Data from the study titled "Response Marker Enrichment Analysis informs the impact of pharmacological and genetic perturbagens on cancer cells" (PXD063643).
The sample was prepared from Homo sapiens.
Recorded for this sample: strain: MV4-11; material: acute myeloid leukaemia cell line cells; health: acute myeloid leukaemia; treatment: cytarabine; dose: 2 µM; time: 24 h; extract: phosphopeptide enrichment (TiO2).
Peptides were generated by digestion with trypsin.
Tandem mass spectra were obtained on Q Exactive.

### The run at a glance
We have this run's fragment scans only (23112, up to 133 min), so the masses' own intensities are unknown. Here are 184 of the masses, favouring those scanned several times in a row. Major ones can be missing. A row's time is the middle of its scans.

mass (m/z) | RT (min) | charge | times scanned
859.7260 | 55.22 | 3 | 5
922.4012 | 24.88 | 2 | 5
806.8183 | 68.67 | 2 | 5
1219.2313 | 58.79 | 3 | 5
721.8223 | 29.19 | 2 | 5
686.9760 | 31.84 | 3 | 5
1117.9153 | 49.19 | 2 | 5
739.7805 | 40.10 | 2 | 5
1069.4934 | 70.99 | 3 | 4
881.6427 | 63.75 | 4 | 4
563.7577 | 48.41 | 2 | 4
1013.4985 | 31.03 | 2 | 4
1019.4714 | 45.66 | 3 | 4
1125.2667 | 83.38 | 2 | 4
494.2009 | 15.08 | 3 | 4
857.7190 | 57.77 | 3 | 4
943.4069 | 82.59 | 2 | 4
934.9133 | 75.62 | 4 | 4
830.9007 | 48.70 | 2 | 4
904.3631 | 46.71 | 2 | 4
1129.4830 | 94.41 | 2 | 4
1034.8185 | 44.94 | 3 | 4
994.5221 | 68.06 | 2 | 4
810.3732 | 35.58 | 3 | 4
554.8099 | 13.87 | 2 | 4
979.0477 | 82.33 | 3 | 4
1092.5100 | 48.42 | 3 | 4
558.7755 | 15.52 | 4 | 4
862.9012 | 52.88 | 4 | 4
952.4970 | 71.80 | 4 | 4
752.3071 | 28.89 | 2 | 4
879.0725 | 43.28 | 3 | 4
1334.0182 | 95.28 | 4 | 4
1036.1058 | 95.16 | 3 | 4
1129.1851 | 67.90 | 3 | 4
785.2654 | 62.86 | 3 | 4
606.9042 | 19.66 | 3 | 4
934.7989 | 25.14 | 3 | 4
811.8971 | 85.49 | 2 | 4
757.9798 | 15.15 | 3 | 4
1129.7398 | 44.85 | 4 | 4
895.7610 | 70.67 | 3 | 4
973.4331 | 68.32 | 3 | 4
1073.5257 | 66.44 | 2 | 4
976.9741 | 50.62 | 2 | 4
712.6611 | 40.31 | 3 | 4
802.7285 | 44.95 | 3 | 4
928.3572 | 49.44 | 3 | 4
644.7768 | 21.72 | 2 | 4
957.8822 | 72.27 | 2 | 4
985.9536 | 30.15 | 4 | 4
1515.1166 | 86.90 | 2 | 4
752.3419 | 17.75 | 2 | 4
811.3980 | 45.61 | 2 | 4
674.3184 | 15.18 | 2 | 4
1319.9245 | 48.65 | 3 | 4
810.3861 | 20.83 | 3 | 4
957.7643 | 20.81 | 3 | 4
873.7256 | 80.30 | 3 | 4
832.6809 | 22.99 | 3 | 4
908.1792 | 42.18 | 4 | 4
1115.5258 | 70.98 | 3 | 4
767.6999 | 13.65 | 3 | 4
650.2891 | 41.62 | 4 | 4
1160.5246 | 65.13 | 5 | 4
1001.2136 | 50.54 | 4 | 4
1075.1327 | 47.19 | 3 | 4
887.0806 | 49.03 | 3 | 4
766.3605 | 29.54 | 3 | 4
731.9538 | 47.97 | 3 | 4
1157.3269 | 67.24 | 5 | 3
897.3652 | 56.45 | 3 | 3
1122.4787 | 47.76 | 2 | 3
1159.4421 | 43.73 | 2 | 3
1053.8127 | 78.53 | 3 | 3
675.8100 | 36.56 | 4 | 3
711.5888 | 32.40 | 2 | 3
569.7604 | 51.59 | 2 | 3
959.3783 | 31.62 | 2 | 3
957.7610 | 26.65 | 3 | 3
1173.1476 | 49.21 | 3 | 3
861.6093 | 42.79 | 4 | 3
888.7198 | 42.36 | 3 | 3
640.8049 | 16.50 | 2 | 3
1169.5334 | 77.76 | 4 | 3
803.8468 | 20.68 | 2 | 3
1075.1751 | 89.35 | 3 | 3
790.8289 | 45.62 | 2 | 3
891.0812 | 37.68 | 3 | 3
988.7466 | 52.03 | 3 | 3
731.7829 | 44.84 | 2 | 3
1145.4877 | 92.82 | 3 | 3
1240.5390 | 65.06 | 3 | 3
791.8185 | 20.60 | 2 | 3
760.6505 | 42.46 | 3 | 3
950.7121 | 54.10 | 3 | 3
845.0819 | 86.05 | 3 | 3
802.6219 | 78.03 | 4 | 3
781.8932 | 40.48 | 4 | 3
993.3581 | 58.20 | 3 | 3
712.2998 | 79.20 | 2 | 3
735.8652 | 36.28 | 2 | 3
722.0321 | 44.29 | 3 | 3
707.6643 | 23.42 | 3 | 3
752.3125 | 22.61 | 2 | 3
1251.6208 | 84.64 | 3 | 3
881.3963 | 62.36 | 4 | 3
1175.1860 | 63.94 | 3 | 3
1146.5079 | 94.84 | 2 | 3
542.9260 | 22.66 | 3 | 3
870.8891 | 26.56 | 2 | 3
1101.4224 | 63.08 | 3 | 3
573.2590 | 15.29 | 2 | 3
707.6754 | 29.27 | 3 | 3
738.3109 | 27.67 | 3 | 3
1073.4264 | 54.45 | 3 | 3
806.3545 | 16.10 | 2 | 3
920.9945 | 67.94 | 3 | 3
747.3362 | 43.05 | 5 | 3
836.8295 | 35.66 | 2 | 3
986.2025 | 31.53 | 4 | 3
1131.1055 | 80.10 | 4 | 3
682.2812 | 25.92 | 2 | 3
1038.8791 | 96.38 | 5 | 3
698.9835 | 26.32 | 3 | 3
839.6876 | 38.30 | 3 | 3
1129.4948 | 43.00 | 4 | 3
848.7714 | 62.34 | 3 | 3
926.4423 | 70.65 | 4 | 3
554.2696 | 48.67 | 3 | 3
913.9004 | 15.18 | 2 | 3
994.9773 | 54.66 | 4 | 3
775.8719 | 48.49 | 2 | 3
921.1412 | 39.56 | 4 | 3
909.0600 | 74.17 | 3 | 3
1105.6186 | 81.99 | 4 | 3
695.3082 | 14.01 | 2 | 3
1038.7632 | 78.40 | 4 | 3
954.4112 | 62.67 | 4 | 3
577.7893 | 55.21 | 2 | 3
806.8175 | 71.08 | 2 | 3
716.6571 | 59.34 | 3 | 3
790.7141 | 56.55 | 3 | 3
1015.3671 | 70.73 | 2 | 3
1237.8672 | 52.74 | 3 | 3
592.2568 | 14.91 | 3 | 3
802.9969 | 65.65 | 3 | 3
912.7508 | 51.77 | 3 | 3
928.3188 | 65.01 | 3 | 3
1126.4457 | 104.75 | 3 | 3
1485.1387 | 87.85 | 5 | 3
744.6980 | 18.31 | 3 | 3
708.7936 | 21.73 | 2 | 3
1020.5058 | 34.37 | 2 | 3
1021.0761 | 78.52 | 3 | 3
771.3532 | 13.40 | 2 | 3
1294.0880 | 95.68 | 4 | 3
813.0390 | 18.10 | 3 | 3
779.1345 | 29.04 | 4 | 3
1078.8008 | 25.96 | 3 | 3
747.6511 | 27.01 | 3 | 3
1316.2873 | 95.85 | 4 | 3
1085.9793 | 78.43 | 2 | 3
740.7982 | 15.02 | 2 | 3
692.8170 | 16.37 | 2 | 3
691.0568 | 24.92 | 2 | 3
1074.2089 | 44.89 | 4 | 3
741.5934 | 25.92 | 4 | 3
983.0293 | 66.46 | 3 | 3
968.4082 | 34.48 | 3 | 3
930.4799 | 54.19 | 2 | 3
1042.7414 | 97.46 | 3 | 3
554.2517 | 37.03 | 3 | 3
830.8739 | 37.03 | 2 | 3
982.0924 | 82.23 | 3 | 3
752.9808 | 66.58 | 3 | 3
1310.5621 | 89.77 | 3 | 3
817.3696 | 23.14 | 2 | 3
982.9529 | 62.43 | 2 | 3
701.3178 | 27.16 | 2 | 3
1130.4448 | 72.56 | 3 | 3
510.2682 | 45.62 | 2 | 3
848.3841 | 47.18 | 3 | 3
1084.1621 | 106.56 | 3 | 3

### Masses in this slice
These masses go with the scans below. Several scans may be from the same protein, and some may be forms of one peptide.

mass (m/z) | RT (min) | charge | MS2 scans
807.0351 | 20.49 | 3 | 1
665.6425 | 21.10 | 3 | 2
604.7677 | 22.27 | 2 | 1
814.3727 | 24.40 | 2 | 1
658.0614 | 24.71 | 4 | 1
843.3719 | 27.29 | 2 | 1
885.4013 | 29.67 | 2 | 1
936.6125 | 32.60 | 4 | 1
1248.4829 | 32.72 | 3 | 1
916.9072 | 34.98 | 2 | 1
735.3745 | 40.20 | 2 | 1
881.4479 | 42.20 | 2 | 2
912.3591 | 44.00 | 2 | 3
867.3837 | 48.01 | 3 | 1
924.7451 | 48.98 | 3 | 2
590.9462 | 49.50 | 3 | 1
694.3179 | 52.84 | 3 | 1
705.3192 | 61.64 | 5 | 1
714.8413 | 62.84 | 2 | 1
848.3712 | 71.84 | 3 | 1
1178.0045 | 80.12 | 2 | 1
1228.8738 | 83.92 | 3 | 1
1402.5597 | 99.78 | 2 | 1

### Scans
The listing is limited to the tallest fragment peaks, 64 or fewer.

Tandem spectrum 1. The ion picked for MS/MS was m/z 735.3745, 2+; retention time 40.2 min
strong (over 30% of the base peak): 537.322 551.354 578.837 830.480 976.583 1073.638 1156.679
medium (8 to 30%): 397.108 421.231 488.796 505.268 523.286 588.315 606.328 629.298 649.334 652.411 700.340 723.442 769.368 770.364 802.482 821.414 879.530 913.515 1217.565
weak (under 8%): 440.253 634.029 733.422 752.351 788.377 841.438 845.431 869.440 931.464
Peak annotations: 551.354 y(5); 723.442 y(7); 879.530 y(9); 976.583 y(10); 488.796 y(10)^2; 1073.638 y(11); 537.322 y(11)^2; 397.108 b(3); 1156.679 y(12)-98; 578.837 y(12)-98^2; 649.334 b(7)-98; 821.414 b(9)-98; 523.286 internal-PPGVAT
Sequence: SQT(+79.97)PPGVATPPIPK
Match probability: 0.85
Runners-up: S(+79.97)QTPPGVATPPIPK (0.10)
The fragments leave the site open.

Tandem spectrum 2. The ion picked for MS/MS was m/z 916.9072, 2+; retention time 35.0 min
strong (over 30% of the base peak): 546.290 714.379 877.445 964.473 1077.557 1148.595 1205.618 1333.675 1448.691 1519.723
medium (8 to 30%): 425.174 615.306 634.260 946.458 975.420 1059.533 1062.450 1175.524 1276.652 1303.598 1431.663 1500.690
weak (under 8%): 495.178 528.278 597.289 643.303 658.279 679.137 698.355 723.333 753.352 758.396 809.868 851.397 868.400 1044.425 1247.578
Peak annotations: 546.290 y(5); 975.420 y(8); 1062.450 y(9); 1175.524 y(10); 1303.598 y(12); 1431.663 y(14); 528.278 y(5)-18; 615.306 y(6)-98; 714.379 y(7)-98; 877.445 y(8)-98; 964.473 y(9)-98; 1077.557 y(10)-98; 1148.595 y(11)-98; 1205.618 y(12)-98; 643.303 y(12)-18^2; 1276.652 y(13)-98; 1333.675 y(14)-98; 753.352 b(9)-17
Sequence: SQANGAGALSYVS(+79.97)PNTSK at M+1
Match probability: 0.85

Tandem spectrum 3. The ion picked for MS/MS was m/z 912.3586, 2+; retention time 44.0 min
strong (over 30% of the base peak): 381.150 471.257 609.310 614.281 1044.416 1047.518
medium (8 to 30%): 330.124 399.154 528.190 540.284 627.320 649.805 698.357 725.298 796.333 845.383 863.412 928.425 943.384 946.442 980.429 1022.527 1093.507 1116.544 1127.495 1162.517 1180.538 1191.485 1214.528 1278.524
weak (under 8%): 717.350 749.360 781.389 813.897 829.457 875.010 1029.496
Peak annotations: 725.298 y(6); 796.333 y(7); 1044.416 y(9); 1191.485 y(10); 1278.524 y(11); 540.284 y(5)-98; 627.320 y(6)-98; 698.357 y(7)-98; 946.442 y(9)-98; 1093.507 y(10)-98; 1180.538 y(11)-98; 399.154 b(4)-18; 528.190 b(5)-18
Sequence: (+42.01)-AESSESFTM(+15.99)ASS(+79.97)PAQR
Match probability: 0.95

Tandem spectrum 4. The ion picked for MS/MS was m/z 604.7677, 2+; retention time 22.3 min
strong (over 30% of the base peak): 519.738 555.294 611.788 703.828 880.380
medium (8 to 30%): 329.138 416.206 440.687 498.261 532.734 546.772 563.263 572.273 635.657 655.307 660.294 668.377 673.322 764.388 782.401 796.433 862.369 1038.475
Peak annotations: 498.261 y(4); 555.294 y(5); 668.377 y(6); 796.433 y(8)
Sequence: TGSS(+79.97)GALGPPER
Match probability: 0.50
Runners-up: TGS(+79.97)SGALGPPER (0.30); T(+79.97)GSSGALGPPER (0.05)
The fragments leave the site open.

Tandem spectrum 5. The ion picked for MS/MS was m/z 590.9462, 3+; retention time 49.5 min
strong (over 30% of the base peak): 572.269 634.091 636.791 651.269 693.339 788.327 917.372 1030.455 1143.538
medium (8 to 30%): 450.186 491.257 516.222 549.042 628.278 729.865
Peak annotations: 651.269 y(5); 788.327 y(6); 917.372 y(7); 1030.455 y(8); 1143.538 y(9); 572.269 y(9)^2; 636.791 y(10)^2; 693.339 y(11)^2; 450.186 y(7)-18^2; 628.278 y(10)-17^2
Sequence: GGAEALELLEHC(+57.02)GVC(+57.02)R
Match probability: 0.90

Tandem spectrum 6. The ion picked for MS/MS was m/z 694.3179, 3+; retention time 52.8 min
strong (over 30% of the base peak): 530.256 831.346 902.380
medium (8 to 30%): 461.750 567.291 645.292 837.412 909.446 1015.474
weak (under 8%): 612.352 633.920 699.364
Peak annotations: 530.256 y(4); 645.292 y(5); 831.346 y(7); 902.380 y(8); 1015.474 y(9); 699.364 b(7)
Sequence: AAVQELSSS(+79.97)ILAGEDPEER
Match probability: 0.45
Runners-up: AAVQELSS(+79.97)SILAGEDPEER (0.30); AAVQELS(+79.97)SSILAGEDPEER (0.10)
The fragments leave the site open.

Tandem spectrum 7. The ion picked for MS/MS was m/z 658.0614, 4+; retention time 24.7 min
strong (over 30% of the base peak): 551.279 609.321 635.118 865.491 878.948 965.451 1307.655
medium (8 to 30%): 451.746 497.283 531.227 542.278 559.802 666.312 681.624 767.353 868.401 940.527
Peak annotations: 666.312 y(6); 767.353 y(7); 868.401 y(8); 965.451 y(9); 878.948 y(17)^2
Sequence: HSSS(+79.97)PLSPGGPTHLTKPTTTSSSER
Match probability: 0.35
Runners-up: HSSSPLS(+79.97)PGGPTHLTKPTTTSSSER (0.25); HS(+79.97)SSPLSPGGPTHLTKPTTTSSSER (0.20); HSS(+79.97)SPLSPGGPTHLTKPTTTSSSER (0.10)
The fragments leave the site open.

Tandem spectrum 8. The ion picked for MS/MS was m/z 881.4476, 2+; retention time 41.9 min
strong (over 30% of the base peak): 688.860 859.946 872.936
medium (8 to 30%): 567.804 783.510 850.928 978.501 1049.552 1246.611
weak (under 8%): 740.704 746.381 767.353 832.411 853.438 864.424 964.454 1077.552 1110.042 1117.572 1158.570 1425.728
Peak annotations: 1246.611 y(11); 964.454 b(8); 1158.570 b(10); 1049.552 y(10)-98; 872.936 p-17^2
Sequence: RLM(+15.99)VVT(+79.97)PAGHSDVKR
Match probability: 0.30
Runners-up: RLM(+15.99)VVTPAGHS(+79.97)DVKR (0.20)
The fragments leave the site open.

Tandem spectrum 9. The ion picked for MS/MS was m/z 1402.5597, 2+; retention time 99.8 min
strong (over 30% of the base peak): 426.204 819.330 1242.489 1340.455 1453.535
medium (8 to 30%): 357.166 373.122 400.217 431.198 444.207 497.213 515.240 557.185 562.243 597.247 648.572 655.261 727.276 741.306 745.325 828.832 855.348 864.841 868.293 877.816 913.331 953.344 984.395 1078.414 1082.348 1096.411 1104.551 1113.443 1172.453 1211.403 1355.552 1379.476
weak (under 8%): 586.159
Peak annotations: 953.344 b(9); 1082.348 b(10); 1211.403 b(11); 1340.455 b(12); 1453.535 b(13); 400.217 y(4)-18; 515.240 y(5)-18; 741.306 b(8)-98; 855.348 b(9)-98; 984.395 b(10)-98; 1113.443 b(11)-98; 1242.489 b(12)-98; 1355.552 b(13)-98; 431.198 internal-MALD; 444.207 internal-LDQS
Sequence: ALGGEDS(+79.97)ENEEELGDEAMMALDQSLA
Match probability: 0.60

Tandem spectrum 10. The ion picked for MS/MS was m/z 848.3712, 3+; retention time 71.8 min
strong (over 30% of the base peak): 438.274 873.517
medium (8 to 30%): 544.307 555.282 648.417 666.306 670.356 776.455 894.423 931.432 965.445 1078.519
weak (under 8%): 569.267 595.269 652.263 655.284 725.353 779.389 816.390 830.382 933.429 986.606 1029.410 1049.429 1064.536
Peak annotations: 544.307 y(6); 1029.410 y(10); 595.269 b(6); 666.306 b(7); 779.389 b(8); 894.423 b(9); 965.445 b(10); 1078.519 b(11); 670.356 y(8)-98; 830.382 y(9)-98; 931.432 y(10)-98
Sequence: PIGPDDAIDALSSDFTC(+57.02)GS(+79.97)PTAAGK
Match probability: 0.85

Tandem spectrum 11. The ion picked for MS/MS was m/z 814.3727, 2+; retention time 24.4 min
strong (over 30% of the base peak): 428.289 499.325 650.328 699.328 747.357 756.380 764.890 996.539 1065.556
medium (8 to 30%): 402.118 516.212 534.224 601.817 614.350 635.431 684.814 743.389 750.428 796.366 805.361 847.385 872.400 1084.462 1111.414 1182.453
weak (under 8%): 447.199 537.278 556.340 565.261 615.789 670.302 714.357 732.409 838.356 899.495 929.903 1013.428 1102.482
Peak annotations: 428.289 y(4); 499.325 y(5); 614.350 y(6); 743.389 y(7); 899.495 y(9); 996.539 y(10); 699.328 y(13)^2; 1065.556 y(11)-98; 601.817 y(12)-98^2; 447.199 b(4)-18; 1111.414 b(10)-18; 1102.482 b(11)-98; 1182.453 b(11)-18; 805.361 p-18^2; 402.118 internal-PHS(+79.97)
Sequence: ETPHS(+79.97)PGVEDAPIAK
Match probability: 0.99

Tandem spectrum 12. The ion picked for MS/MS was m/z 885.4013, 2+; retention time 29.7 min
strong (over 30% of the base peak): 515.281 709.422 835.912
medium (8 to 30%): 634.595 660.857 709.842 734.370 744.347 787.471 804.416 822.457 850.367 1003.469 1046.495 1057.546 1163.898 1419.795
Peak annotations: 515.281 y(5); 850.367 y(8); 1046.495 y(10); 709.842 y(13)^2; 660.857 y(13)-98^2; 744.347 y(14)-98^2; 822.457 b(8)-98
Sequence: LAS(+79.97)PM(+15.99)KPVPGT(+79.97)PPSSK
Match probability: 0.90

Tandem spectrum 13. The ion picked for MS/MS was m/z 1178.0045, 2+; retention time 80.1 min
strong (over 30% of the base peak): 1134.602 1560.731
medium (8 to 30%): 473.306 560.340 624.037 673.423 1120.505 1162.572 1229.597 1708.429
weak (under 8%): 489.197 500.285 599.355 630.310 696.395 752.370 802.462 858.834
Peak annotations: 473.306 y(4); 560.340 y(5); 673.423 y(6); 802.462 y(7); 1229.597 y(11)-98; 1560.731 y(14)-98; 500.285 b(5)-98; 599.355 b(6)-98
Sequence: FIIGS(+79.97)VSEDNS(+79.97)EDEISNLVK
Match probability: 0.55
Runners-up: FIIGSVS(+79.97)EDNS(+79.97)EDEISNLVK (0.30); FIIGS(+79.97)VS(+79.97)EDNSEDEISNLVK (0.05)
The fragments leave the site open.

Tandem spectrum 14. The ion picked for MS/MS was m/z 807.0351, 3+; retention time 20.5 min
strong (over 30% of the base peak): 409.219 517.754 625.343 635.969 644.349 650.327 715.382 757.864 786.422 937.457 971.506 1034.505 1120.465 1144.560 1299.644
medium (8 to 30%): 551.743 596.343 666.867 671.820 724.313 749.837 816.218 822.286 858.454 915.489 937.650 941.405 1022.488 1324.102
Peak annotations: 937.457 y(9); 1034.505 y(10); 517.754 y(10)^2; 1299.644 y(13); 650.327 y(13)^2; 1120.465 b(10); 1022.488 b(10)-98
Sequence: NLAPHHAS(+79.97)PDPPAPPASASDPHR
Match probability: 0.60

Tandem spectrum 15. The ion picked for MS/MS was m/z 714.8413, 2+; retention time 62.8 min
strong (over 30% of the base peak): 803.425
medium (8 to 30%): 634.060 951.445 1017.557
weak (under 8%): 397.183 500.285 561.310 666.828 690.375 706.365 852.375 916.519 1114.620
Peak annotations: 706.365 y(6); 803.425 y(7); 916.519 y(8); 1017.557 y(9); 1114.620 y(10); 500.285 y(9)-18^2
Sequence: S(+79.97)FPTLPTLTESR
Match probability: 0.90

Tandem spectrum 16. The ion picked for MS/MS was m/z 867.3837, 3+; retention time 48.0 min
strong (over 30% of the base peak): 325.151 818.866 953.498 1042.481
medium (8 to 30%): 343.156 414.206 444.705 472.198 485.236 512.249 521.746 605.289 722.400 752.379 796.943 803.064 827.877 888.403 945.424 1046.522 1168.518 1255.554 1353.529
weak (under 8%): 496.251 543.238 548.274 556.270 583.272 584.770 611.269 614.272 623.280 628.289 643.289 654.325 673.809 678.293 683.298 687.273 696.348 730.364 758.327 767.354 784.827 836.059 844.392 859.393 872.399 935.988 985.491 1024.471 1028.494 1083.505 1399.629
Peak annotations: 548.274 y(6); 605.289 y(7); 888.403 y(10); 444.705 y(10)^2; 945.424 y(11); 1042.481 y(12); 521.746 y(12)^2; 1353.529 y(15); 1024.471 y(12)-18; 1168.518 y(14)-98; 584.770 y(14)-98^2; 1255.554 y(15)-98; 628.289 y(15)-98^2
Sequence: MAASAAAASAAAASAASGS(+79.97)PGPGEGSAGGEK at M+2
Match probability: 0.55

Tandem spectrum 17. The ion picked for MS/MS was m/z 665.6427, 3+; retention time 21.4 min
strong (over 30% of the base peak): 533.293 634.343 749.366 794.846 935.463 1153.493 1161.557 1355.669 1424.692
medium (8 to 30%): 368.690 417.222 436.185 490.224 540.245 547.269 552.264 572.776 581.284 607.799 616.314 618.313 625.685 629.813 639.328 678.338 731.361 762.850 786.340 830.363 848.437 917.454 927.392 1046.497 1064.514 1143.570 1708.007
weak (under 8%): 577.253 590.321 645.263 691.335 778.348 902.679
Peak annotations: 533.293 y(5); 634.343 y(6); 749.366 y(7); 848.437 y(8); 935.463 y(9); 1064.514 y(10); 1161.557 y(11); 581.284 y(11)^2; 629.813 y(12)^2; 1355.669 y(13); 678.338 y(13)^2; 731.361 y(7)-18; 917.454 y(9)-18; 1046.497 y(10)-18; 572.776 y(11)-17^2; 1424.692 y(14)-98; 639.328 b(6)-98; 368.690 b(7)-98^2; 417.222 b(8)-98^2
Sequence: IAC(+57.02)KS(+79.97)PPPESVDTPTSTK
Match probability: 0.99

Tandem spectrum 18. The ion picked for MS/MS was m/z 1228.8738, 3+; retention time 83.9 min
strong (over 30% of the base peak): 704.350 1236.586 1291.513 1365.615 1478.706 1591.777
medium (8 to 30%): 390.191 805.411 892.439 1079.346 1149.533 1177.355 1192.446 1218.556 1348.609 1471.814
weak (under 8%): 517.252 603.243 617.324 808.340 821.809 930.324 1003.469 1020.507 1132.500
Peak annotations: 390.191 y(3); 617.324 y(5); 704.350 y(6); 805.411 y(7); 892.439 y(8); 1020.507 y(9); 1149.533 y(10); 1236.586 y(11); 1365.615 y(12); 1478.706 y(13); 1591.777 y(14); 1003.469 y(9)-17; 1132.500 y(10)-17; 1218.556 y(11)-18; 1348.609 y(12)-17; 603.243 b(6)-18; 1079.346 b(10)-18; 1192.446 b(11)-18; 1291.513 b(12)-18
Sequence: EGSAFEDDDMLVSTTTS(+79.97)NLLLESEQSTSNLNEK
Match probability: 0.20
Runners-up: EGS(+79.97)AFEDDDMLVSTTTSNLLLESEQSTSNLNEK (0.20); EGSAFEDDDMLVSTT(+79.97)TSNLLLESEQSTSNLNEK (0.15); EGSAFEDDDMLVSTTT(+79.97)SNLLLESEQSTSNLNEK (0.15)
The fragments leave the site open.

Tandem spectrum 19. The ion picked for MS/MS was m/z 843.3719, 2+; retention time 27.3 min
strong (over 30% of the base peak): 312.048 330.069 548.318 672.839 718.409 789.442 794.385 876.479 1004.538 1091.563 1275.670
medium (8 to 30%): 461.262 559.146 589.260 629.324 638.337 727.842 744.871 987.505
Peak annotations: 718.409 y(7); 789.442 y(8); 876.479 y(9); 1004.538 y(10); 1091.563 y(11); 1275.670 y(13); 638.337 y(13)^2; 987.505 y(10)-17; 629.324 y(13)-18^2; 672.839 y(14)-98^2; 794.385 p-98^2
Sequence: ENS(+79.97)PSSQSAGLSSINK
Match probability: 0.90

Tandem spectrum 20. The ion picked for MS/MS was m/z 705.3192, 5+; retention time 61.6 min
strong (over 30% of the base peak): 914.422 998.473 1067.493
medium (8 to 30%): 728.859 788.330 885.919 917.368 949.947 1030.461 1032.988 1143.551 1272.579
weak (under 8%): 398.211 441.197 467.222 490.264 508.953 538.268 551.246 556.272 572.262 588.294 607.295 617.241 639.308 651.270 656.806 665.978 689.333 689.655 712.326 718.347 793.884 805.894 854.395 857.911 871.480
Peak annotations: 651.270 y(5); 788.330 y(6); 917.368 y(7); 1030.461 y(8); 1143.551 y(9); 572.262 y(9)^2; 1272.579 y(10); 728.859 y(12)^2; 885.919 y(16)^2; 914.422 y(17)^2; 949.947 y(18)^2; 998.473 y(19)^2; 665.978 y(19)^3; 1032.988 y(20)-98^2; 639.308 b(8)-18
Sequence: STAPSAAASASASAAASS(+79.97)PAGGGAEALELLEHC(+57.02)GVC(+57.02)R
Match probability: 0.45
Runners-up: STAPS(+79.97)AAASASASAAASSPAGGGAEALELLEHC(+57.02)GVC(+57.02)R (0.10); S(+79.97)TAPSAAASASASAAASSPAGGGAEALELLEHC(+57.02)GVC(+57.02)R (0.10); ST(+79.97)APSAAASASASAAASSPAGGGAEALELLEHC(+57.02)GVC(+57.02)R (0.05)
The fragments leave the site open.

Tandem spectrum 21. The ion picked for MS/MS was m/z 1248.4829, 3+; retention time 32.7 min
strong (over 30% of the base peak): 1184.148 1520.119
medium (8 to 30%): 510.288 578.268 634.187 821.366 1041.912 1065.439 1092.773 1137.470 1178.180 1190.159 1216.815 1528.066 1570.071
Peak annotations: 578.268 y(6); 821.366 y(8); 1065.439 y(10); 510.288 b(4)
Sequence: FKPHPS(+79.97)NMMSKLS(+79.97)SEDEEEDEAEDDQSEASGK
Match probability: 0.10
Runners-up: FKPHPS(+79.97)NMMSKLSS(+79.97)EDEEEDEAEDDQSEASGK (0.10); FKPHPS(+79.97)NMMS(+79.97)KLSSEDEEEDEAEDDQSEASGK (0.10); FKPHPSNMMSKLS(+79.97)S(+79.97)EDEEEDEAEDDQSEASGK (0.10)
The fragments leave the site open.

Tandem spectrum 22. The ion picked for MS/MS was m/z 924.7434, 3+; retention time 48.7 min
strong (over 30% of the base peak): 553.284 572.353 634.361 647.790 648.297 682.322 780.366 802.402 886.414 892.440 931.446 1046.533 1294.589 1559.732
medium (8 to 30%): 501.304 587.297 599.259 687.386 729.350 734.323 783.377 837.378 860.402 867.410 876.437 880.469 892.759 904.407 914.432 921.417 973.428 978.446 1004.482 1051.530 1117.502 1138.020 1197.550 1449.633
Peak annotations: 553.284 y(5); 682.322 y(6); 783.377 y(7); 914.432 y(8); 1197.550 y(11); 599.259 y(11)^2; 1294.589 y(12); 647.790 y(12)^2; 1559.732 y(15)-98; 780.366 y(15)-98^2; 648.297 y(12)^2 isotope
Sequence: TSVLGGGEDGIEPVS(+79.97)PPEGMTEPGHSR
Match probability: 0.90

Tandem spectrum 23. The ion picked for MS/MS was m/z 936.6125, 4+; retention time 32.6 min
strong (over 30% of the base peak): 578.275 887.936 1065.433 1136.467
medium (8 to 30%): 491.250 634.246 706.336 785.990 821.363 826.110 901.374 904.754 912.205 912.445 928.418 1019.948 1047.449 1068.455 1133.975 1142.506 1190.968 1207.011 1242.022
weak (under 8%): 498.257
Peak annotations: 491.250 y(5); 578.275 y(6); 706.336 y(7); 821.363 y(8); 1065.433 y(10); 1136.467 y(11); 1190.968 b(20)-98^2
Sequence: FKPHPS(+79.97)NMMSKLS(+79.97)SEDEEEDEAEDDQSEASGK
Match probability: 0.10
Runners-up: FKPHPSNMMS(+79.97)KLS(+79.97)SEDEEEDEAEDDQSEASGK (0.10); FKPHPS(+79.97)NMMSKLSS(+79.97)EDEEEDEAEDDQSEASGK (0.10); FKPHPSNMMSKLS(+79.97)S(+79.97)EDEEEDEAEDDQSEASGK (0.10)
The fragments leave the site open.

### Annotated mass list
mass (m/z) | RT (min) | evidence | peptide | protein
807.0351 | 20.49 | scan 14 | NLAPHHAS(+79.97)PDPPAPPASASDPHR (uncertain) | NCOR2, if the peptide is right
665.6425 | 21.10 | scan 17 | IAC(+57.02)KS(+79.97)PPPESVDTPTSTK | MKI67
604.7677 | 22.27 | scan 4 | TGSS(+79.97)GALGPPER (site uncertain) | PPP1R12C
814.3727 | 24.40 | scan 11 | ETPHS(+79.97)PGVEDAPIAK | LIMA1
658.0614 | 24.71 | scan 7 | HSSS(+79.97)PLSPGGPTHLTKPTTTSSSER (site uncertain) | NCOR2
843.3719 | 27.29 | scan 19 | ENS(+79.97)PSSQSAGLSSINK | ZNF106
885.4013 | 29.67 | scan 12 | LAS(+79.97)PM(+15.99)KPVPGT(+79.97)PPSSK | MED1
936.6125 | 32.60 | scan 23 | FKPHPS(+79.97)NMMSKLS(+79.97)SEDEEEDEAEDDQSEASGK (only a guess) | NGDN, if the peptide is right
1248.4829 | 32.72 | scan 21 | FKPHPS(+79.97)NMMSKLS(+79.97)SEDEEEDEAEDDQSEASGK (only a guess) | NGDN, if the peptide is right
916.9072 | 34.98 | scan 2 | SQANGAGALSYVS(+79.97)PNTSK at M+1 | PARN
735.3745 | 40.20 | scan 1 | SQT(+79.97)PPGVATPPIPK (site uncertain) | MED1
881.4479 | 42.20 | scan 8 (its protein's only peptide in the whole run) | RLM(+15.99)VVT(+79.97)PAGHSDVKR (only a guess) | GTF2H4, if the peptide is right (rests on one peptide)
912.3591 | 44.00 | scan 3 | (+42.01)-AESSESFTM(+15.99)ASS(+79.97)PAQR | MCM2
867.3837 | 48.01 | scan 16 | MAASAAAASAAAASAASGS(+79.97)PGPGEGSAGGEK at M+2 (uncertain) | TRIM28, if the peptide is right
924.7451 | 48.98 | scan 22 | TSVLGGGEDGIEPVS(+79.97)PPEGMTEPGHSR | NCOR2
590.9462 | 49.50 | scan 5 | GGAEALELLEHC(+57.02)GVC(+57.02)R | TRIM28
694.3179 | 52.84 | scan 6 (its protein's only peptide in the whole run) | AAVQELSSS(+79.97)ILAGEDPEER (site uncertain) | PSEN1 (rests on one peptide)
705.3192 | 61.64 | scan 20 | STAPSAAASASASAAASS(+79.97)PAGGGAEALELLEHC(+57.02)GVC(+57.02)R (only a guess) | TRIM28, if the peptide is right
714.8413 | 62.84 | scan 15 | S(+79.97)FPTLPTLTESR | RUNX3
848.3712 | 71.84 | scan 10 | PIGPDDAIDALSSDFTC(+57.02)GS(+79.97)PTAAGK | CAST (or a close relative)
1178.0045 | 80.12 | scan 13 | FIIGS(+79.97)VSEDNS(+79.97)EDEISNLVK (site uncertain) | ACACA
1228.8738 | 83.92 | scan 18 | EGSAFEDDDMLVSTTTS(+79.97)NLLLESEQSTSNLNEK (only a guess) | RAD21, if the peptide is right
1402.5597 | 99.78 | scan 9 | ALGGEDS(+79.97)ENEEELGDEAMMALDQSLA (uncertain) | MYBBP1A, if the peptide is right

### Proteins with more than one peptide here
- Scans 1 and 12: 2 peptides of Mediator of RNA polymerase II transcription subunit 1 (MED1, Q15648). These scans cover residues 1049-1062 and 1205-1220 of its 1581 residues.
- Scans 7 and 22: 2 peptides of Nuclear receptor corepressor 2 (NCOR2, Q9Y618). These scans cover residues 1772-1796 and 2209-2235 of its 2514 residues. Scan 14 may belong here too.